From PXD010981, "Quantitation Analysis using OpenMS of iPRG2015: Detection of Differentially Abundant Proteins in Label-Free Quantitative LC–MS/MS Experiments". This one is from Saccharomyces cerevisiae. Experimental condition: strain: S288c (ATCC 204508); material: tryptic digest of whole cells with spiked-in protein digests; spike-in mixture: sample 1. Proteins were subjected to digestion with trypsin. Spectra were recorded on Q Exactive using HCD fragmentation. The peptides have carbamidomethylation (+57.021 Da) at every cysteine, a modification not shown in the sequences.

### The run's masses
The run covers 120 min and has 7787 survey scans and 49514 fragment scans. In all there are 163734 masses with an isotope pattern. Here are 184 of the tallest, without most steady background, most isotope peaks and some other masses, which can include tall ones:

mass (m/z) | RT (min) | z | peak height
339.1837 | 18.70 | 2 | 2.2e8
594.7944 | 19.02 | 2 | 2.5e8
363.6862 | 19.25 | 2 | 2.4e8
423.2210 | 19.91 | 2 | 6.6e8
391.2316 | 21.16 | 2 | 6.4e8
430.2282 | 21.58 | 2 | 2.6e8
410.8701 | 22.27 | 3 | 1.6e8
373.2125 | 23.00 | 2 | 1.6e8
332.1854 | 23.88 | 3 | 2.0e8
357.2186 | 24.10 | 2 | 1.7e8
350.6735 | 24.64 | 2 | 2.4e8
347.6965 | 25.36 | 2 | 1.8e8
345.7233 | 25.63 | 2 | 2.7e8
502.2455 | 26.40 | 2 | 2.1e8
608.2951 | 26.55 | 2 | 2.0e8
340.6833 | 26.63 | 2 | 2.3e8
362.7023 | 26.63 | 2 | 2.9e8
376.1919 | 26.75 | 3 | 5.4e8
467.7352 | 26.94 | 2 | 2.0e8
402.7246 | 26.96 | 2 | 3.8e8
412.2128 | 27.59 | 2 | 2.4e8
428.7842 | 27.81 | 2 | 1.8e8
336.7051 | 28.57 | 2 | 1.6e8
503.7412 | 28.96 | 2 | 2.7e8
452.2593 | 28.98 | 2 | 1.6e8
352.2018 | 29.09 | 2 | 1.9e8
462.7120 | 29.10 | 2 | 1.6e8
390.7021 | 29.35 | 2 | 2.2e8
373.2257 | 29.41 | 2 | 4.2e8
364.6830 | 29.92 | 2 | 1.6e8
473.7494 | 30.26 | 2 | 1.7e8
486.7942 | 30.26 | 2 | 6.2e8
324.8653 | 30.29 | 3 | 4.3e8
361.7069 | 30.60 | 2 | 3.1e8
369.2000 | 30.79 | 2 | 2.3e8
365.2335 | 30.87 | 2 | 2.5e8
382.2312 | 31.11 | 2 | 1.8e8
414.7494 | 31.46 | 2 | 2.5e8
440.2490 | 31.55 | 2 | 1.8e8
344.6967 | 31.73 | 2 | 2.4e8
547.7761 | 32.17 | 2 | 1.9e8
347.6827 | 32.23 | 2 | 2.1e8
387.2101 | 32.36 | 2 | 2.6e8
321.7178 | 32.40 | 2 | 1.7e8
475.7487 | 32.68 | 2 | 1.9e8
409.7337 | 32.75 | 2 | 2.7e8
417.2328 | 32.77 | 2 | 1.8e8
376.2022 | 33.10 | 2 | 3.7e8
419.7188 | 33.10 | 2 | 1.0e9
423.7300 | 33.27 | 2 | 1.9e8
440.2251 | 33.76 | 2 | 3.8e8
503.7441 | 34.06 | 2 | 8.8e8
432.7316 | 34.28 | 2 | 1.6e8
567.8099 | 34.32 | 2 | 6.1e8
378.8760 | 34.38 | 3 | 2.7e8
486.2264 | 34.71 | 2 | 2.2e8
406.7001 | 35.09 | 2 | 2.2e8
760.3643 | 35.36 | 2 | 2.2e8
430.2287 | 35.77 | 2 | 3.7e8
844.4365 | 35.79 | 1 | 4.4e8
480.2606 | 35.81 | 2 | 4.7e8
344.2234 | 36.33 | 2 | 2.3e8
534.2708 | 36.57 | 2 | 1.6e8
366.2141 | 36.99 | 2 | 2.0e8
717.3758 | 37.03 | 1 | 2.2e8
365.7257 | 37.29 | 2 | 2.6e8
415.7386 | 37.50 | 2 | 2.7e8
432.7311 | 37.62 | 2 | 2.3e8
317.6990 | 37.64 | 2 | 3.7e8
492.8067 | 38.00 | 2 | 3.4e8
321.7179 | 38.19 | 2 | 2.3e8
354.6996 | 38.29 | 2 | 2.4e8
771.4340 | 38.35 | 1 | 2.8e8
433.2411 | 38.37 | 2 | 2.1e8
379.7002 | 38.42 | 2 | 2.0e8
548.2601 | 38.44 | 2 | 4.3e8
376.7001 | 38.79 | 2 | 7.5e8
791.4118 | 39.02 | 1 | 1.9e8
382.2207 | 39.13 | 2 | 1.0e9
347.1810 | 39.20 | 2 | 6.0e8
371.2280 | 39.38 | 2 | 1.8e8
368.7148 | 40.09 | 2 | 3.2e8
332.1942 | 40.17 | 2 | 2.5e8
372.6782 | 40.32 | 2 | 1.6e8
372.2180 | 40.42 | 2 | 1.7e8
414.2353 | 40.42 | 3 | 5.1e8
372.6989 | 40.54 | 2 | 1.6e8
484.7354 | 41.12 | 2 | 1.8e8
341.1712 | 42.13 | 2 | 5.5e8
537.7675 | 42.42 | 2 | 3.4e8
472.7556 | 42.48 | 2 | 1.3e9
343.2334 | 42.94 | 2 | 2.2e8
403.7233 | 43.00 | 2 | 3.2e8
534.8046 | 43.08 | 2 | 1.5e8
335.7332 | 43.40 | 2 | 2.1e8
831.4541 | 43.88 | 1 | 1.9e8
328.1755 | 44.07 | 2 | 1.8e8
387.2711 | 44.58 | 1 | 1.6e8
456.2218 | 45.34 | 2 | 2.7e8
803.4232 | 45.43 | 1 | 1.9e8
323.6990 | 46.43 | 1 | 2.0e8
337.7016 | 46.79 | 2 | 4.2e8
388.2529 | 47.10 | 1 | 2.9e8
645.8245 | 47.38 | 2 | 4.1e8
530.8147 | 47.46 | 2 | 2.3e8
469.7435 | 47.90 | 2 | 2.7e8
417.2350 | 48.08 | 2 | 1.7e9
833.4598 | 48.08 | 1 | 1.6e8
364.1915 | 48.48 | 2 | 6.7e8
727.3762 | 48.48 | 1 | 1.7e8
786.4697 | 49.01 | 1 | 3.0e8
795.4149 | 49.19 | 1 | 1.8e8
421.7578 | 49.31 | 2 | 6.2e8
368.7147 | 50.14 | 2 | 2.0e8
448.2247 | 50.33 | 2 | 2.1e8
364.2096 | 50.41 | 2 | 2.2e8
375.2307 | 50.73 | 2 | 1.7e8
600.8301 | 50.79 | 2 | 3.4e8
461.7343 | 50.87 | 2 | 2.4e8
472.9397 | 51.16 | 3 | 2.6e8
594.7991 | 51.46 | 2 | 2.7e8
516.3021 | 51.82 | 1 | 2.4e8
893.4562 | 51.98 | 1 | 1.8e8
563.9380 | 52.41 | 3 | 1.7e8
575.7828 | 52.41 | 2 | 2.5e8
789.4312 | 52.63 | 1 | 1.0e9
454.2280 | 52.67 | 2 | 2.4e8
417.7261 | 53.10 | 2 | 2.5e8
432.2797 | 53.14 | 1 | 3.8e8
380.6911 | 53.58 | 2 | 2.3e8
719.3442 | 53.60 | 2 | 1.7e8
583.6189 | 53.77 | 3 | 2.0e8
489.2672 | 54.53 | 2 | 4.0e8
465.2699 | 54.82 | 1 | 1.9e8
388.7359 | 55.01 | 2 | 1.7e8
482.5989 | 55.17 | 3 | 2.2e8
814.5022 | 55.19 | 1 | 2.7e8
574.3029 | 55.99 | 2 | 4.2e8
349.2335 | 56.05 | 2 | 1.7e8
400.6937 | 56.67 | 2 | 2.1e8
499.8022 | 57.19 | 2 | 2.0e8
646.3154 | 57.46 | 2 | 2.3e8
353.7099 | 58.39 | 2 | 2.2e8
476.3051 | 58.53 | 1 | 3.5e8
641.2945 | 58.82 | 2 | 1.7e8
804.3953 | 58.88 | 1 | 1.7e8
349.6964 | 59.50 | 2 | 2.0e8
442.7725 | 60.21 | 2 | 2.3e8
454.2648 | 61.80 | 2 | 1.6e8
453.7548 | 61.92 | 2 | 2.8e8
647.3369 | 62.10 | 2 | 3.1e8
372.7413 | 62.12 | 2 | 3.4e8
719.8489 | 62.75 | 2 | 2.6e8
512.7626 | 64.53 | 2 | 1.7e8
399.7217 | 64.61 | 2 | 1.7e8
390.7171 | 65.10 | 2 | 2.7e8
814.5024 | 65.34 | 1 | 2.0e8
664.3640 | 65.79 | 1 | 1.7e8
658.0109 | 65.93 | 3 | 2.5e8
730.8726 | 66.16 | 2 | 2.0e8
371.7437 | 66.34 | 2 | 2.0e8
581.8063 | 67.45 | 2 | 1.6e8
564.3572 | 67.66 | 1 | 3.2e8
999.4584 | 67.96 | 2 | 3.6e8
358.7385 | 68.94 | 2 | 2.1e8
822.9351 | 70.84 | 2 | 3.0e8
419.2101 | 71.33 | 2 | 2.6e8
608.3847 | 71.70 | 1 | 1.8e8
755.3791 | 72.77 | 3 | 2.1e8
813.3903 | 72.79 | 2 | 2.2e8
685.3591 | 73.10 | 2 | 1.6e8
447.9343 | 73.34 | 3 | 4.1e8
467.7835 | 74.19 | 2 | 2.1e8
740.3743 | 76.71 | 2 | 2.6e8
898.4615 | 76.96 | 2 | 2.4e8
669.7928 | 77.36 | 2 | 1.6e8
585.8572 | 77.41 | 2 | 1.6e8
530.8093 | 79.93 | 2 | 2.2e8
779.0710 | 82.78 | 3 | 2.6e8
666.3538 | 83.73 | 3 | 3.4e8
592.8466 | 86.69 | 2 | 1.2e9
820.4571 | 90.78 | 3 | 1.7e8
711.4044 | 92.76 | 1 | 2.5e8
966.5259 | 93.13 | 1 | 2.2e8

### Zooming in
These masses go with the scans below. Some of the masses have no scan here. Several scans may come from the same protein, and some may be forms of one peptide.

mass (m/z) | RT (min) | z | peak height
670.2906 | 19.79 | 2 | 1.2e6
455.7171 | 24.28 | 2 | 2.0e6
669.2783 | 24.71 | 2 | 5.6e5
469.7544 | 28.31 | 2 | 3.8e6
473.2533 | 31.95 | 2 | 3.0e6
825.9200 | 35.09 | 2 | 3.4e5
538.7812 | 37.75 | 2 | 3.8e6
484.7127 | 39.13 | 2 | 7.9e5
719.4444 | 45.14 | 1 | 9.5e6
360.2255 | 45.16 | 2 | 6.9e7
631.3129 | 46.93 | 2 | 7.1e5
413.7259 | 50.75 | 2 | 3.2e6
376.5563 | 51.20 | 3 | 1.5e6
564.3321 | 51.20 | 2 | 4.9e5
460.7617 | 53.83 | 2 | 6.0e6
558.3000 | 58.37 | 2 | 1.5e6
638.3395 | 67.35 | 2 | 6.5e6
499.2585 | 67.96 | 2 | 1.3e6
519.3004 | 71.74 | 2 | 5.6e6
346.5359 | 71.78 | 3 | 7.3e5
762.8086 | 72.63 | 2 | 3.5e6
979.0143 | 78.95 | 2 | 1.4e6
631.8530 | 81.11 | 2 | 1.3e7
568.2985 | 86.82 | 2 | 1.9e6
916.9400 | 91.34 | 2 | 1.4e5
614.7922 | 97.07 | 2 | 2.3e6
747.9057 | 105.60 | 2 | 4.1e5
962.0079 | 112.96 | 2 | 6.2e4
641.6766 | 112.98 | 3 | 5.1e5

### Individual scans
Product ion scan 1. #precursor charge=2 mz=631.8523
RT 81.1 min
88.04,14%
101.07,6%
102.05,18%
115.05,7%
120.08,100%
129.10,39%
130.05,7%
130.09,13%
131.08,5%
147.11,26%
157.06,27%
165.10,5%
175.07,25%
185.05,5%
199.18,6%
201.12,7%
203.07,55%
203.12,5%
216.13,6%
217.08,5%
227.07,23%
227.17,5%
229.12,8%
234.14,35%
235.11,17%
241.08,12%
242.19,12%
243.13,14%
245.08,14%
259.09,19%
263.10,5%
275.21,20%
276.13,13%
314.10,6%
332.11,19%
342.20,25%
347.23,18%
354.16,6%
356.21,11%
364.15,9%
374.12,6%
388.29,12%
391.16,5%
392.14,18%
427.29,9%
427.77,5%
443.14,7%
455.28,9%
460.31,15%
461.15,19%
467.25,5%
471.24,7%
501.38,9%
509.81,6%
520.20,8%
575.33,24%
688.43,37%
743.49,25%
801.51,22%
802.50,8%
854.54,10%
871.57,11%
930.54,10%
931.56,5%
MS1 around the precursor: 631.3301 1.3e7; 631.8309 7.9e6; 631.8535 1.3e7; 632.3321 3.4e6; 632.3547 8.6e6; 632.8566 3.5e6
Top candidate: (+42.01)-SDFQLEILKK (prob. 99%)
From: Phenylalanine--tRNA ligase alpha subunit (FRS2, P15625)
Identified fragments:
88.04  Imm-D
101.07  Imm-Q
102.05  a1
120.08  Imm-F
129.10  y1-H2O
130.05  b1
130.09  y1-NH3
147.11  y1
217.08  a2
227.07  b2-H2O
245.08  b2
275.21  y2
364.15  a3
388.29  y3
391.16  int. DFQ
392.14  b3
427.29  y7-H2O²⁺
427.77  y7-NH3²⁺
501.38  y4
509.81  y8²⁺
520.20  b4
743.49  y6
854.54  y7-NH3
871.57  y7

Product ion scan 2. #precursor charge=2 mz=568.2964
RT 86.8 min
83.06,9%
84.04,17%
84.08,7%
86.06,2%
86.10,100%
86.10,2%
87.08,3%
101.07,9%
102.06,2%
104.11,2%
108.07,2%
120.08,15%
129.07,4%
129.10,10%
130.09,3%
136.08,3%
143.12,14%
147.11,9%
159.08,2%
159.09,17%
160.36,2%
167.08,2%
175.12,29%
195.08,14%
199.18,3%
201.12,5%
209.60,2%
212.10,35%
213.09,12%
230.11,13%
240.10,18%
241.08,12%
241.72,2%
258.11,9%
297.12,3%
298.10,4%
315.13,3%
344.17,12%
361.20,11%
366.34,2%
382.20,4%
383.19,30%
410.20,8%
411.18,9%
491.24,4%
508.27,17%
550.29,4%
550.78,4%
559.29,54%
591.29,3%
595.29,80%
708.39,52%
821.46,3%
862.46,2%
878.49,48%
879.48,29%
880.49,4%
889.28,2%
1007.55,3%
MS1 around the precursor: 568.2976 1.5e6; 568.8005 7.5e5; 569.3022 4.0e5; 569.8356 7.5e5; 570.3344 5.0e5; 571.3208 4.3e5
Top candidate: QEGLISFWR (prob. 99%)
From: ADP,ATP carrier protein 3 (AAC3, P18238)
Identified fragments:
84.04  Imm-E-H2O
86.10  Imm-L/I
101.07  a1
102.06  Imm-E
120.08  Imm-F
159.09  Imm-W
175.12  y1
201.12  int. IS
230.11  a2
240.10  b2-H2O
241.08  b2-NH3
258.11  b2
297.12  b3-H2O
298.10  b3-NH3
315.13  b3
344.17  y2-NH3
361.20  y2
410.20  b4-H2O
411.18  b4-NH3
491.24  y3-NH3
508.27  y3
559.29  precursor-H2O²⁺
595.29  y4
708.39  y5
821.46  y6
878.49  y7
1007.55  y8

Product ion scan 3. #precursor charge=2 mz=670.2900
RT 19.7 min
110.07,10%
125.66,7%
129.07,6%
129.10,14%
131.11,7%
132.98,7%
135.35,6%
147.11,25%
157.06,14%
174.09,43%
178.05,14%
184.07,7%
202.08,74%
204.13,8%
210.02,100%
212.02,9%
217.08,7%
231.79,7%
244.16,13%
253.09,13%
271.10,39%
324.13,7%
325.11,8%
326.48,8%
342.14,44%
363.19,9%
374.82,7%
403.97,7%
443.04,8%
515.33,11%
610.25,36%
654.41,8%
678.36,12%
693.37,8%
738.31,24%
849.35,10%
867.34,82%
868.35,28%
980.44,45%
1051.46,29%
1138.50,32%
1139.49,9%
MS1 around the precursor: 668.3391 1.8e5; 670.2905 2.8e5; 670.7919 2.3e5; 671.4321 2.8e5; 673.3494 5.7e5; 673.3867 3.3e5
Top candidate: NSSAIEQSCSEK (prob. 99%)
From: SWI5-dependent HO expression protein 3 (SHE3, P38272)
Identified fragments:
129.10  y1-H2O
147.11  y1
174.09  a2
184.07  b2-H2O
202.08  b2
217.08  int. SE
271.10  b3-H2O
342.14  b4-H2O
363.19  y3
610.25  y5
738.31  y6
849.35  y7-H2O
867.34  y7
980.44  y8
1051.46  y9
1138.50  y10

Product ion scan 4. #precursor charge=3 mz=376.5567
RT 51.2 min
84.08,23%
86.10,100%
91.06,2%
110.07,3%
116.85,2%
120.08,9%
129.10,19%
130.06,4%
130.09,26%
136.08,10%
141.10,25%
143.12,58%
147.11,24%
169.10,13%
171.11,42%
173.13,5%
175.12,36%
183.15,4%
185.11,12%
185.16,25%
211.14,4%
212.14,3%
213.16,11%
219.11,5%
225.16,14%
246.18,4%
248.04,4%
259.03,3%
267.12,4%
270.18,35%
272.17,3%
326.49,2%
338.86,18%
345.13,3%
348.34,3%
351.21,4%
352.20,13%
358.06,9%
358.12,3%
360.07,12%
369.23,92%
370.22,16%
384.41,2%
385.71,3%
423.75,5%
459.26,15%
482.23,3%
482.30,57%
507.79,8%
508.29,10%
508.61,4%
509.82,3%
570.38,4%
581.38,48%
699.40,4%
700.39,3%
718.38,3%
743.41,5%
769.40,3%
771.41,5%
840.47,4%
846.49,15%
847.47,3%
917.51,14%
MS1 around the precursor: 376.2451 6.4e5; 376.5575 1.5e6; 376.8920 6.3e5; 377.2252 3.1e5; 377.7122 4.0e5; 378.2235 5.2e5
Top candidate: LPAFERPAVK (prob. 99%)
From: DNA-directed RNA polymerase III subunit RPC4 (RPC53, P25441)
Identified fragments:
84.08  Imm-K-NH3
86.10  Imm-L/I
120.08  Imm-F
129.10  y1-H2O
130.09  y1-NH3
147.11  y1
183.15  a2
211.14  b2
246.18  y2
338.86  y9³⁺
423.75  y7²⁺
459.26  y8²⁺
507.79  y9²⁺
508.29  y9²⁺ iso1
570.38  y5
699.40  y6
846.49  y7
917.51  y8

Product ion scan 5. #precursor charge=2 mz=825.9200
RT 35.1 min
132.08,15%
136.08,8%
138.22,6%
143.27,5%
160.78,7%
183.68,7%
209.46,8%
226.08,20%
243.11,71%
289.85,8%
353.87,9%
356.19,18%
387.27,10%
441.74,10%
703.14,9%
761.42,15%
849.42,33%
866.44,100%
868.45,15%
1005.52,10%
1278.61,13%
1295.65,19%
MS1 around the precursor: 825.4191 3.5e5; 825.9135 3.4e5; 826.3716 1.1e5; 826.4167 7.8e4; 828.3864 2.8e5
Top candidate: NQLNTGGVPNGVHNTK at M+1 (prob. 55%); else NQLN(+0.98)TGGVPNGVHNTK (prob. 5%)
The extra dalton could be deamidation or an isotope peak.
From: Protein NSG1 (NSG1, P38837), if the peptide is right
Identified fragments under the best match:
226.08  b2-NH3
243.11  b2
356.19  b3
849.42  y8-NH3
866.44  y8
1005.52  y10-NH3

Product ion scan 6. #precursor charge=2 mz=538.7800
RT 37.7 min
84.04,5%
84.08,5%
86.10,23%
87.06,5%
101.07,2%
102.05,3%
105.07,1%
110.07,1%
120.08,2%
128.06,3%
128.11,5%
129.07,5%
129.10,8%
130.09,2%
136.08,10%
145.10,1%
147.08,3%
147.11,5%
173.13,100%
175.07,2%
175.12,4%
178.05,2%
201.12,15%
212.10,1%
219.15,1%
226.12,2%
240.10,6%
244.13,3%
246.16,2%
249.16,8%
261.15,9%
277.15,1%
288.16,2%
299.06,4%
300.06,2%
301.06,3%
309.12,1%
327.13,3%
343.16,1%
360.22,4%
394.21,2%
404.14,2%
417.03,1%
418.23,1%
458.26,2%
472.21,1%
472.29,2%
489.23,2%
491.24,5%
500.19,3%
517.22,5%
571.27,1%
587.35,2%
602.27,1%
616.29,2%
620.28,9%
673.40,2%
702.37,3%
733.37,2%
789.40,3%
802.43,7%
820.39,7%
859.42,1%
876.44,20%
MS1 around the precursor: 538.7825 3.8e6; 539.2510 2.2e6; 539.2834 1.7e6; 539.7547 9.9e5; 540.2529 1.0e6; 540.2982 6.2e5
Top candidate: SISSDNLVNK (prob. 99%)
From: Ribonucleoside-diphosphate reductase small chain 2 (RNR4, P49723)
Identified fragments:
84.08  Imm-K-NH3
86.10  Imm-L/I
87.06  Imm-N
129.10  y1-H2O
130.09  y1-NH3
147.08  int. SS-CO
147.11  y1
173.13  a2
175.07  int. SS
201.12  b2
244.13  y2-NH3
261.15  y2
288.16  b3
343.16  int. DNL
360.22  y3
472.21  b5-H2O
587.35  y5
702.37  y6
789.40  y7
859.42  y8-NH3
876.44  y8

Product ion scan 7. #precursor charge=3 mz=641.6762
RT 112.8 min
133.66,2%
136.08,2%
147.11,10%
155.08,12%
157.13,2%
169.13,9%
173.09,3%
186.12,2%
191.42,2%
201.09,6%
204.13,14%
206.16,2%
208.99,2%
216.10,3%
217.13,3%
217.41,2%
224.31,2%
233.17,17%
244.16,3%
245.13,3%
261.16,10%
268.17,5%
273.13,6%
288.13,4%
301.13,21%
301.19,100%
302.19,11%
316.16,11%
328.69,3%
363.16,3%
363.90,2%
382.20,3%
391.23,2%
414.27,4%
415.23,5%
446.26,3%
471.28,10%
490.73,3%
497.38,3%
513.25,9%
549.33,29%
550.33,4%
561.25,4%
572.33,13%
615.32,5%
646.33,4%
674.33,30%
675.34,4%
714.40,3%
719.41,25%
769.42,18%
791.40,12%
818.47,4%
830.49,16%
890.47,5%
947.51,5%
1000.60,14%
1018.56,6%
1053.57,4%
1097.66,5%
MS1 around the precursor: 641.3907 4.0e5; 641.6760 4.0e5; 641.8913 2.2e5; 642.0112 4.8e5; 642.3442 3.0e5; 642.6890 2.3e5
Top candidate: HYPYIPVANVFTNFLK (prob. 99%)
From: Probable thioesterase YBR096W (YBR096W, P38256)
Identified fragments:
136.08  Imm-Y
147.11  y1
204.13  y3²⁺
261.16  y4²⁺
268.17  int. PVA
273.13  a2
301.13  b2
363.16  int. FTN
561.25  b4
674.33  b5
769.42  y6
1053.57  y9

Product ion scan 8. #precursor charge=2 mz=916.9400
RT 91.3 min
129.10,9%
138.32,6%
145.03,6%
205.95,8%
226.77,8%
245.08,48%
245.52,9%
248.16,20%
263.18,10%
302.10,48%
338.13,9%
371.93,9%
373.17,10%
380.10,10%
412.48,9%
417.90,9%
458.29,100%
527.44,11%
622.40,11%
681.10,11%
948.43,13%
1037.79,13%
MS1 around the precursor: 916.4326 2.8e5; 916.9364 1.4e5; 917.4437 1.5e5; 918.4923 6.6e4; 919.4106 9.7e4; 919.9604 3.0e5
Top candidate: no reliable match

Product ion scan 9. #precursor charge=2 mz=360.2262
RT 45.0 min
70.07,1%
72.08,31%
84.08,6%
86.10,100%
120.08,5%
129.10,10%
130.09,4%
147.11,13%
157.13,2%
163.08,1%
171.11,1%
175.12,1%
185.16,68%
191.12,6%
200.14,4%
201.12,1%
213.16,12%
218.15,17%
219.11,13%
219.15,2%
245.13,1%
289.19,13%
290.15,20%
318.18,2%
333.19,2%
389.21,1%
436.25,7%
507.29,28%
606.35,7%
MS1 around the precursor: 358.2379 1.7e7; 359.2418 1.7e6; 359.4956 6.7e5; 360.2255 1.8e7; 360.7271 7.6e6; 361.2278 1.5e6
Top candidate: LVAFAAK (prob. 99%)
From: Ribonucleoside-diphosphate reductase small chain 2 (RNR4, P49723)
Identified fragments:
72.08  Imm-V
84.08  Imm-K-NH3
86.10  Imm-L/I
120.08  Imm-F
129.10  y1-H2O
130.09  y1-NH3
147.11  y1
171.11  int. VA
185.16  a2
191.12  int. AF-CO
200.14  y2-H2O
201.12  y2-NH3
213.16  b2
218.15  y2
219.11  int. AF
289.19  y3
290.15  int. AFA
318.18  int. VAF
436.25  y4
507.29  y5
606.35  y6

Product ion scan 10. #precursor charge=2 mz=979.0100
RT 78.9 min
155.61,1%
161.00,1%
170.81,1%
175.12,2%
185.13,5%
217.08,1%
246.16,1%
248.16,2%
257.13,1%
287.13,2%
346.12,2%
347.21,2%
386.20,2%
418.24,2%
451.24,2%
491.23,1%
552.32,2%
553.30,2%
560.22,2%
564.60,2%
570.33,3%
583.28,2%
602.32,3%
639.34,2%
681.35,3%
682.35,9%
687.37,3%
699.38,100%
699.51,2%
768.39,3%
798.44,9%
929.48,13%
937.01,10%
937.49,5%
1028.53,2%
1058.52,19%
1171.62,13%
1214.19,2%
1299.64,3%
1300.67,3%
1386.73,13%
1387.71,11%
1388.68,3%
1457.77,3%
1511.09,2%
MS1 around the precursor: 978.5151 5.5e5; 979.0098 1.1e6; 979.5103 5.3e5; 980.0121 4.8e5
Top candidate: ALLSNASQ(+0.98)LEMVPPSATAR (prob. 98%)
From: Protein NSG1 (NSG1, P38837)
Identified fragments:
175.12  y1
185.13  b2
217.08  int. SQ(+0.98)
246.16  y2
347.21  y3
386.20  int. LSNA
418.24  y4
552.32  b6-H2O
553.30  b6-NH3
570.33  b6
602.32  y6
639.34  b7-H2O
681.35  y7-H2O
682.35  y7-NH3
699.38  y7
768.39  b8-H2O
798.44  y8
929.48  y9
1028.53  b10
1058.52  y10
1171.62  y11
1300.67  y12
1387.71  y13

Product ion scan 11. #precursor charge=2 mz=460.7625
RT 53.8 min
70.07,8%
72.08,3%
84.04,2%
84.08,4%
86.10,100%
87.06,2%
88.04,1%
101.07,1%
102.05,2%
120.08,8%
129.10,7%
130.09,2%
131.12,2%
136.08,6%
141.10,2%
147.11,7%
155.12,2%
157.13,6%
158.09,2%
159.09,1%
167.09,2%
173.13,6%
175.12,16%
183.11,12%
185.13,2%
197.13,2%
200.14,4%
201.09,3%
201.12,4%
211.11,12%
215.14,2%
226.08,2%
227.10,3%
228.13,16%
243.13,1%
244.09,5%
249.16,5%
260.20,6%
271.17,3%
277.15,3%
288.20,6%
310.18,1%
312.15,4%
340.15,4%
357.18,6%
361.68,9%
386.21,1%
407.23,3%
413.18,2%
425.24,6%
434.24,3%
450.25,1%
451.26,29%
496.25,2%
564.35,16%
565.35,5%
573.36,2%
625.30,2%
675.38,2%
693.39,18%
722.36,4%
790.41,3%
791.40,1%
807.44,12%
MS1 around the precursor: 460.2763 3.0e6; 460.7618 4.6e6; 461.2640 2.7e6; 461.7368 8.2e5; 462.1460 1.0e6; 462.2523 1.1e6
Top candidate: LNEIYIR (prob. 99%)
From: LSM complex subunit LSM4 (LSM4, P40070)
Identified fragments:
84.04  Imm-E-H2O
86.10  Imm-L/I
87.06  Imm-N
102.05  Imm-E
136.08  Imm-Y
158.09  y1-NH3
175.12  y1
200.14  a2
211.11  b2-NH3
215.14  int. EI-CO
226.08  int. NE-H2O
228.13  b2
243.13  int. EI
244.09  int. NE
249.16  int. IY-CO
271.17  y2-NH3
277.15  int. IY
288.20  y2
340.15  b3-NH3
357.18  b3
434.24  y3-NH3
451.26  y3
564.35  y4
675.38  y5-H2O
693.39  y5
790.41  y6-NH3
807.44  y6

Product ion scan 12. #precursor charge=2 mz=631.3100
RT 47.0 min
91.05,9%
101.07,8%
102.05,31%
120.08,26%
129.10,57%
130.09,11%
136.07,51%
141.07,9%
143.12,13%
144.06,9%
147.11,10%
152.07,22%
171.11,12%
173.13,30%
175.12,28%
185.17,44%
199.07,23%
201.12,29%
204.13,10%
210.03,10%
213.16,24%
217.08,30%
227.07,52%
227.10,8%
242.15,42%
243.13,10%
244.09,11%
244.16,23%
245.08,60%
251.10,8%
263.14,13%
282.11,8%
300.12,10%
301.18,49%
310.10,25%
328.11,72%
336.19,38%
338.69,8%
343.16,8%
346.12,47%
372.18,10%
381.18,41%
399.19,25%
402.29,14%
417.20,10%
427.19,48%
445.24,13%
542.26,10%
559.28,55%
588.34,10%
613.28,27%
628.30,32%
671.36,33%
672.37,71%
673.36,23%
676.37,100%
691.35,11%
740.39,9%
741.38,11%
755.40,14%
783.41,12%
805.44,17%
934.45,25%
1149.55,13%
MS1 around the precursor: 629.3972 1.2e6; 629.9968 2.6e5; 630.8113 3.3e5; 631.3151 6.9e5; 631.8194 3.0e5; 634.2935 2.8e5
Top candidate: no peptide assigned

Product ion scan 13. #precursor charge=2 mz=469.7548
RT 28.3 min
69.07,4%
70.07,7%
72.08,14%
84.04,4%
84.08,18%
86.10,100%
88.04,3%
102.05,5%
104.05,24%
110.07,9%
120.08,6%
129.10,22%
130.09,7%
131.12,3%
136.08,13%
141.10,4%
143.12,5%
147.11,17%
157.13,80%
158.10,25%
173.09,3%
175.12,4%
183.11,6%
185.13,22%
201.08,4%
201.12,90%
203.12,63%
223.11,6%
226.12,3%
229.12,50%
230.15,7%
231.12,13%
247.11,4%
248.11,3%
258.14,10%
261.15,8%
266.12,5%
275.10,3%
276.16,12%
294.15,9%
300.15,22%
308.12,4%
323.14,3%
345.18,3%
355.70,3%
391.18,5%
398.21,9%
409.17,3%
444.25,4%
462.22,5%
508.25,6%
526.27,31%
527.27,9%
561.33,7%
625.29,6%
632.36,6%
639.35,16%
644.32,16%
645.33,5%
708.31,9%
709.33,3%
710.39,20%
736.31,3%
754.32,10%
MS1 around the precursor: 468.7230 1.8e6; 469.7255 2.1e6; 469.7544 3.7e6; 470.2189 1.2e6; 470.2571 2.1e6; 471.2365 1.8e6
Top candidate: DLAIGAHGGK (prob. 99%)
From: ARS-binding factor 1 (ABF1, P14164)
Identified fragments:
84.08  Imm-K-NH3
86.10  Imm-L/I
88.04  a1
110.07  Imm-H
129.10  y1-H2O
130.09  y1-NH3
147.11  y1
201.12  a2
229.12  b2
261.15  y3
266.12  int. GAH
300.15  b3
323.14  int. GAHG
355.70  y8²⁺
398.21  y4
526.27  y6
639.35  y7
710.39  y8
Apparently also in the isolation window: AIEYADEK/2 at m/z 469.73, with b2 185.13, y2 276.16, y3 391.18, y4 462.22, y5 625.29, y6 754.32

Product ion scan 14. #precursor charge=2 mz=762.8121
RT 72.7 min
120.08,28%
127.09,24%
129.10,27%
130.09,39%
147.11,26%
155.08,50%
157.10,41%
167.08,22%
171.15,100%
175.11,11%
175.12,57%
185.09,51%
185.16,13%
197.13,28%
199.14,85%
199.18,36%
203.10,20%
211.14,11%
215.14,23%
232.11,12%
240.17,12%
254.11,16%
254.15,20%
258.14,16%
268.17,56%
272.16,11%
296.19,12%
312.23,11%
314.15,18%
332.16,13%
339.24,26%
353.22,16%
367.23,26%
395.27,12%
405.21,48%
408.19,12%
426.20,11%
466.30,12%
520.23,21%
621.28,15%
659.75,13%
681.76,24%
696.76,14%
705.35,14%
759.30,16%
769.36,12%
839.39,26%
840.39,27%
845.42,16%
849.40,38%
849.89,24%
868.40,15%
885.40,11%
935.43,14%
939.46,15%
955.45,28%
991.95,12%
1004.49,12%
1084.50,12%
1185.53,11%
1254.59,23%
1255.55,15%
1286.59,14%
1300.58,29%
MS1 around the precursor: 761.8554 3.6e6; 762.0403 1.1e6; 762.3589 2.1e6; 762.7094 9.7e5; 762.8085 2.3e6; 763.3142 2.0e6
Top candidate: no reliable match

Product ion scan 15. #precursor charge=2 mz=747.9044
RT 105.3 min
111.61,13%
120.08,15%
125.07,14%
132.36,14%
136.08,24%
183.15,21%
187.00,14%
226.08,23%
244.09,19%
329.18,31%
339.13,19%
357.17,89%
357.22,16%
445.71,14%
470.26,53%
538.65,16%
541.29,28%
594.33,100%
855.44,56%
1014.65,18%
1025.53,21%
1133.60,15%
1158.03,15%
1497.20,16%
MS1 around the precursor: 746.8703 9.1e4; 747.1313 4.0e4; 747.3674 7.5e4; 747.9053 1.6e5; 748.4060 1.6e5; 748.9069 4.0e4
Top candidate: (+42.01)-SNILAVFNPPPQR (prob. 99%)
From: Uncharacterized protein YDL157C, mitochondrial (YDL157C, Q12082)
Identified fragments:
120.08  Imm-F
226.08  b2-H2O
244.09  b2
329.18  a3
357.17  b3
470.26  b4
541.29  b5
594.33  y5
855.44  y7
1025.53  y9

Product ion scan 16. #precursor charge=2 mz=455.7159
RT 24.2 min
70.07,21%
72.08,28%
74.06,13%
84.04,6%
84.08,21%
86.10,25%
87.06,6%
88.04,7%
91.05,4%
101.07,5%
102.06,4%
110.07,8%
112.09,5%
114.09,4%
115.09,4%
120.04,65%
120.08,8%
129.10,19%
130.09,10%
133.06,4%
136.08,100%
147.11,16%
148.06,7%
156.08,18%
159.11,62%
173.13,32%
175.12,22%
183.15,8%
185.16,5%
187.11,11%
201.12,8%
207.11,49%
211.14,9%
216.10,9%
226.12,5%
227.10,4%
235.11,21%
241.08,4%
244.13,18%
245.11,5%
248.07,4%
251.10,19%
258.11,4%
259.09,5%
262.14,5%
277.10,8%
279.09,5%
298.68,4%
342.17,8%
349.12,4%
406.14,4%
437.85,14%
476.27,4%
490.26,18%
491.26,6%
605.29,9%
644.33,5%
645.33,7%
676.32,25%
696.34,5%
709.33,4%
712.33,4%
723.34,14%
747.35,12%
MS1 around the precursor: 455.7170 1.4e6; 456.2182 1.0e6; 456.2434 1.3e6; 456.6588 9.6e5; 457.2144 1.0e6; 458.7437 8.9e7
Top candidate: YAADSVER (prob. 98%)
From: NADPH-dependent methylglyoxal reductase GRE2 (GRE2, Q12068)
Identified fragments:
72.08  Imm-V
84.04  Imm-E-H2O
88.04  Imm-D
102.06  Imm-E
112.09  Imm-R-NH3
136.08  Imm-Y
175.12  y1
207.11  a2
235.11  b2
258.11  int. AAD
490.26  y4
676.32  y6
747.35  y7

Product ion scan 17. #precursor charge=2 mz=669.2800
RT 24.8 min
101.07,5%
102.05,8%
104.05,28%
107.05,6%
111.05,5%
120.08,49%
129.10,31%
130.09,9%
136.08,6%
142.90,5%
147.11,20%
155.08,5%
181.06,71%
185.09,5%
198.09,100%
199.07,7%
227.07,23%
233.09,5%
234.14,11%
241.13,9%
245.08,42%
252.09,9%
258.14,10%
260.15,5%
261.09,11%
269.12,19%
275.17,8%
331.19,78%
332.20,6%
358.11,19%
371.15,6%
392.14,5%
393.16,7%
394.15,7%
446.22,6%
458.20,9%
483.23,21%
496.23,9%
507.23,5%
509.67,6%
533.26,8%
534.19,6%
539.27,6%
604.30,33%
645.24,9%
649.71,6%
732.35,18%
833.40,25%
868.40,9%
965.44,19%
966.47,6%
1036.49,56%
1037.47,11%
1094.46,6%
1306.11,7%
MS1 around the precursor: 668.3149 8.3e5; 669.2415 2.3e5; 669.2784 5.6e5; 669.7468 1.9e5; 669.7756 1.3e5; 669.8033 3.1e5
Top candidate: EDMETQASDPSK (prob. 99%)
From: DNA-directed RNA polymerase III subunit RPC4 (RPC53, P25441)
Identified fragments:
101.07  Imm-Q
102.05  a1
104.05  Imm-M
129.10  y1-H2O
130.09  y1-NH3
147.11  y1
227.07  b2-H2O
234.14  y2
245.08  b2
331.19  y3
358.11  b3-H2O
446.22  y4
533.26  y5
604.30  y6
732.35  y7
833.40  y8

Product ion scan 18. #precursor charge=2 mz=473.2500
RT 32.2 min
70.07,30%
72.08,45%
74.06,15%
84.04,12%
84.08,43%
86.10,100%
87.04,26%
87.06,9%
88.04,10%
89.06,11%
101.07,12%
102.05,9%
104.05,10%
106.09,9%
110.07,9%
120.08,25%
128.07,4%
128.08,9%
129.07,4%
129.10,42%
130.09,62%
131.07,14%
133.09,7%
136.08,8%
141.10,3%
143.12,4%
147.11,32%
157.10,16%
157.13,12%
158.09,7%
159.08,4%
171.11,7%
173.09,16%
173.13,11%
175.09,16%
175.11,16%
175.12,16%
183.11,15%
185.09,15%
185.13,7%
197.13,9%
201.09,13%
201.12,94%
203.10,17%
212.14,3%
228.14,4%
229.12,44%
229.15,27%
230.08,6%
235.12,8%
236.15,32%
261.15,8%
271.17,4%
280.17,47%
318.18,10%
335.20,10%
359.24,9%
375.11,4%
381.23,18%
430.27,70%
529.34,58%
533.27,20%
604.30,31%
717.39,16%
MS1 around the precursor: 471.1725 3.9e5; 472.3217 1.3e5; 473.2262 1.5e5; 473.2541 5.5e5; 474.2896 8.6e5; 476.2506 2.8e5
Top candidate: DLLASQGNK (prob. 90%)
From: Glycerol 2-dehydrogenase (NADP(+)) (GCY1, P14065)
Identified fragments:
84.04  Imm-Q-NH3
84.08  Imm-K-NH3
86.10  Imm-L/I
87.06  Imm-N
88.04  a1
101.07  Imm-Q
129.10  y1-H2O
130.09  y1-NH3
147.11  y1
201.12  a2
229.12  b2
261.15  y2
318.18  y3
533.27  y5
604.30  y6
717.39  y7

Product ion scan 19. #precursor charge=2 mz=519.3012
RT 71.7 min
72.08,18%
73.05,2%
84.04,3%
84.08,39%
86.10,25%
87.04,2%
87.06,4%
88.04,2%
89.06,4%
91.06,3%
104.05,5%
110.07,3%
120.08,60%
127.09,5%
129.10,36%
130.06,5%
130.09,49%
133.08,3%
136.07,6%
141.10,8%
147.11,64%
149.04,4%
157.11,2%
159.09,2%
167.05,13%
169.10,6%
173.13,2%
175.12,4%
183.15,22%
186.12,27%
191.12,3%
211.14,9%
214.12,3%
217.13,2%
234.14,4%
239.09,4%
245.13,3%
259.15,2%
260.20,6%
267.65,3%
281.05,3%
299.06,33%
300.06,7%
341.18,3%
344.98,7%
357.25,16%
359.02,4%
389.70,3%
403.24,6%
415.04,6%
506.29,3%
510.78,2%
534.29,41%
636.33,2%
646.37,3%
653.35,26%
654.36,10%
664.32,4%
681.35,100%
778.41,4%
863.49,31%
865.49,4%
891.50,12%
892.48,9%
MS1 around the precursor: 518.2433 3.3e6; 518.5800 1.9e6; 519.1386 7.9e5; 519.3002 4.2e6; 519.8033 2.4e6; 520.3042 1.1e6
Top candidate: RFVMFPIK (prob. 99%)
From: Ribonucleoside-diphosphate reductase small chain 2 (RNR4, P49723)
Identified fragments:
72.08  Imm-V
84.08  Imm-K-NH3
86.10  Imm-L/I
104.05  Imm-M
120.08  Imm-F
129.10  y1-H2O
130.09  y1-NH3
147.11  y1
183.15  int. PI-CO
211.14  int. PI
217.13  int. FP-CO
245.13  int. FP
260.20  y2
267.65  b4²⁺
341.18  b5²⁺
357.25  y3
389.70  b6²⁺
403.24  b3
506.29  a4
510.78  precursor-NH3²⁺
534.29  b4
664.32  b5-NH3
681.35  b5
778.41  b6
863.49  a7
891.50  b7

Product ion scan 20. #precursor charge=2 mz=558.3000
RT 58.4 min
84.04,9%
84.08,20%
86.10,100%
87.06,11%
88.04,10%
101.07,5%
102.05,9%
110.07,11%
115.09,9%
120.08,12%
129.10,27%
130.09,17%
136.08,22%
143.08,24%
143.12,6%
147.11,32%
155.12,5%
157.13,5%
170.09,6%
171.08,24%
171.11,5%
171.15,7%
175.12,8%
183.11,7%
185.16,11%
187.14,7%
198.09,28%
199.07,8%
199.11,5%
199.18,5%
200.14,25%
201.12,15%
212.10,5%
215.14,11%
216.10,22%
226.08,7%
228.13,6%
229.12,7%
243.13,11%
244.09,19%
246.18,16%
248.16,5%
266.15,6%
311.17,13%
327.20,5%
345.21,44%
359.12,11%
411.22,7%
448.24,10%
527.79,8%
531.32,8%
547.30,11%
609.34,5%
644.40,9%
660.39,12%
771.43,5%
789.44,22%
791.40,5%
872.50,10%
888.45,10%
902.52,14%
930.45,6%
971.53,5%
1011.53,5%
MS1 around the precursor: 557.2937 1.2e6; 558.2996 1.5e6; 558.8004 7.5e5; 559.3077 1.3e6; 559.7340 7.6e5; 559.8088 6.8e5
Top candidate: NEDILSVPTK (prob. 99%)
From: Glycerol 2-dehydrogenase (NADP(+)) (GCY1, P14065)
Identified fragments:
84.04  Imm-E-H2O
84.08  Imm-K-NH3
86.10  Imm-L/I
87.06  a1
88.04  Imm-D
102.05  Imm-E
129.10  y1-H2O
130.09  y1-NH3
147.11  y1
216.10  a2
226.08  b2-H2O
244.09  b2
248.16  y2
327.20  y3-H2O
345.21  y3
359.12  b3
531.32  y5
644.40  y6
872.50  y8

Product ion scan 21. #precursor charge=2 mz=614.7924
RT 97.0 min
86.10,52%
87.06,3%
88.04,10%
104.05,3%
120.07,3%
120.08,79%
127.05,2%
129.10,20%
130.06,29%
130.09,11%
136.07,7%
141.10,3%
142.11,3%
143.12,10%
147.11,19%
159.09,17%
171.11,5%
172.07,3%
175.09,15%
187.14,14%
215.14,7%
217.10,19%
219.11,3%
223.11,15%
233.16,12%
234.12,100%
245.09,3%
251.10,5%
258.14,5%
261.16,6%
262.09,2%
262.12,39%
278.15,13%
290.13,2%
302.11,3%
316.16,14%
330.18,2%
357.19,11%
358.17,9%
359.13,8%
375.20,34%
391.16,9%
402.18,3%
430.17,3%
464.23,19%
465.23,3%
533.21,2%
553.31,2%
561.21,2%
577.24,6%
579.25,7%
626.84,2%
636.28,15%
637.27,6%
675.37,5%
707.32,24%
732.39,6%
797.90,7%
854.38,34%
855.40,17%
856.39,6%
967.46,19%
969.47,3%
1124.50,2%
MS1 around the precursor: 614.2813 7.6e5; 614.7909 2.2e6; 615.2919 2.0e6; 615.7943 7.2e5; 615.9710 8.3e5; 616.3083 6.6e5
Top candidate: NFLFAGDWMK (prob. 90%)
Identified fragments:
86.10  Imm-L/I
87.06  a1
88.04  Imm-D
104.05  Imm-M
120.08  Imm-F
129.10  y1-H2O
130.09  y1-NH3
147.11  y1
159.09  Imm-W
219.11  int. FA
233.16  int. FL-CO
234.12  a2
245.09  b2-NH3
261.16  int. FL
262.12  b2
278.15  y2
302.11  int. DW
357.19  b3-H2O
358.17  b3-NH3
359.13  int. GDW
375.20  b3
391.16  int. FAGD
430.17  int. AGDW
464.23  y3
579.25  y4
636.28  y5
707.32  y6
854.38  y7
967.46  y8

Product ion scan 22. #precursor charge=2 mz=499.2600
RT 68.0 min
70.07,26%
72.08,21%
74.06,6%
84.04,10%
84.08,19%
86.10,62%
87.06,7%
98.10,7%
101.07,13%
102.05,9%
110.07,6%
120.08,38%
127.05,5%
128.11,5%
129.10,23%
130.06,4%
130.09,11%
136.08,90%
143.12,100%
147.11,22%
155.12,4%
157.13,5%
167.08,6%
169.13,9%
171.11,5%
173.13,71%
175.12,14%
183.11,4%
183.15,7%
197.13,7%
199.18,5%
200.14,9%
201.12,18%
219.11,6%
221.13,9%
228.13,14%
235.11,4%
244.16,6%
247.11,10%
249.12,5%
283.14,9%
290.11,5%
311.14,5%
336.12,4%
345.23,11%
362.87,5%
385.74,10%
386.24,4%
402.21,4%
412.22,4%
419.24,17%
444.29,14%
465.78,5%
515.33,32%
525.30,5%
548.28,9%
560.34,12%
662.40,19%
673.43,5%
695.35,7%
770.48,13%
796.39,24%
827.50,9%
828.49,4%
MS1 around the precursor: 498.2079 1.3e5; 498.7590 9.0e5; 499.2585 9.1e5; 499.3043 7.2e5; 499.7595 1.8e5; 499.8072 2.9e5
Top candidate: GDYFAVGLR (prob. 99%)
From: Protein MAK11 (MAK11, P20484)
Identified fragments:
72.08  Imm-V
86.10  Imm-L/I
120.08  Imm-F
136.08  Imm-Y
175.12  y1
228.13  int. AVG
336.12  b3
345.23  y3
444.29  y4
515.33  y5
662.40  y6

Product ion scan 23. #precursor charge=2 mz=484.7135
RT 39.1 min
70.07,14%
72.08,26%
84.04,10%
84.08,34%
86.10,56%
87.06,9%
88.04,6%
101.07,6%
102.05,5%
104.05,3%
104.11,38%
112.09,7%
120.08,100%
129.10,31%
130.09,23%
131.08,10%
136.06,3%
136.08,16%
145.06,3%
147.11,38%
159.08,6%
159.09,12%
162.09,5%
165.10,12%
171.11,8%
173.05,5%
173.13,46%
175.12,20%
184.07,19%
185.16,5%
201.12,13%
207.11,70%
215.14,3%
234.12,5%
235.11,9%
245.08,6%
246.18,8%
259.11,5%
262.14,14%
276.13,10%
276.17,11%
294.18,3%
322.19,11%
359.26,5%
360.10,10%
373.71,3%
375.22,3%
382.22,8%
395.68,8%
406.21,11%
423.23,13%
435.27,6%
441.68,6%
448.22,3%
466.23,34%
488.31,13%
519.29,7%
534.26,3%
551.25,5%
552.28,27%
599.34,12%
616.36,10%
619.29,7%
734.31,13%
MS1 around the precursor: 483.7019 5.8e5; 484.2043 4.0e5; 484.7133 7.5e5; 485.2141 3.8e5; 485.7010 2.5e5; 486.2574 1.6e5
Top candidate: SFDEDIDK (prob. 99%)
From: Histone acetyltransferase type B catalytic subunit (HAT1, Q12341)
Identified fragments:
84.04  Imm-E-H2O
84.08  Imm-K-NH3
86.10  Imm-L/I
88.04  Imm-D
102.05  Imm-E
120.08  Imm-F
129.10  y1-H2O
130.09  y1-NH3
147.11  y1
207.11  a2
235.11  b2
262.14  y2
375.22  y3
619.29  y5
734.31  y6

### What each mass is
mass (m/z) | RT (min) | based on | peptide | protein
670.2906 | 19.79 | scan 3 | NSSAIEQSCSEK | SHE3
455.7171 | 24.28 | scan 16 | YAADSVER | GRE2
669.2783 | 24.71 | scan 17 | EDMETQASDPSK | RPC53
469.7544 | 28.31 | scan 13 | DLAIGAHGGK | ABF1
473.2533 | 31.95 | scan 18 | DLLASQGNK | GCY1
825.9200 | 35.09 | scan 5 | NQLNTGGVPNGVHNTK at M+1 (uncertain) | NSG1, if the peptide is right
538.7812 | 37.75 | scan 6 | SISSDNLVNK | RNR4
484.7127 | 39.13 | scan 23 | SFDEDIDK | HAT1
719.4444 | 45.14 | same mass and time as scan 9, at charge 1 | LVAFAAK | RNR4
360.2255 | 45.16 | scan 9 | LVAFAAK | RNR4
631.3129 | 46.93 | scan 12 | not assigned | -
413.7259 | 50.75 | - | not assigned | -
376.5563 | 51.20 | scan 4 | LPAFERPAVK | RPC53
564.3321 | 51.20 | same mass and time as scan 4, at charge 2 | LPAFERPAVK | RPC53
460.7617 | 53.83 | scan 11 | LNEIYIR | LSM4
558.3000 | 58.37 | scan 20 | NEDILSVPTK | GCY1
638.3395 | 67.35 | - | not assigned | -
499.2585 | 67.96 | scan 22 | GDYFAVGLR | MAK11
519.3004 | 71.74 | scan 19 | RFVMFPIK | RNR4
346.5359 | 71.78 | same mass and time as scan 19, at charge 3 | RFVMFPIK | RNR4
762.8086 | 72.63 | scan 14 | not assigned | -
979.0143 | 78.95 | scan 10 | ALLSNASQ(+0.98)LEMVPPSATAR | NSG1
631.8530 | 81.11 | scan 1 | (+42.01)-SDFQLEILKK | FRS2
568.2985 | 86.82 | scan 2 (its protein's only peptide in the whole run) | QEGLISFWR | AAC3 (rests on one peptide)
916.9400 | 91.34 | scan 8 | not assigned | -
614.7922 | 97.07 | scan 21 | NFLFAGDWMK | -
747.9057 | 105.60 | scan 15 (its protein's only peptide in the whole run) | (+42.01)-SNILAVFNPPPQR | YDL157C (rests on one peptide)
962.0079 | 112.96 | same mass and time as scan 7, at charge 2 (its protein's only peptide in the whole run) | HYPYIPVANVFTNFLK | YBR096W (rests on one peptide)
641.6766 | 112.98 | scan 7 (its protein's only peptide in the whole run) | HYPYIPVANVFTNFLK | YBR096W (rests on one peptide)

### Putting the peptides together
- Scans 4 and 17: 2 peptides of DNA-directed RNA polymerase III subunit RPC4 (RPC53, P25441). These scans cover residues 313-322 and 326-337 of its 422 residues.
- Scans 6, 9 and 19: 3 peptides of Ribonucleoside-diphosphate reductase small chain 2 (RNR4, P49723). These scans cover residues 34-41, 89-98 and 179-185 of its 345 residues.
- Scans 18 and 20: 2 peptides of Glycerol 2-dehydrogenase (NADP(+)) (GCY1, P14065). These scans cover residues 124-133 and 178-186 of its 312 residues.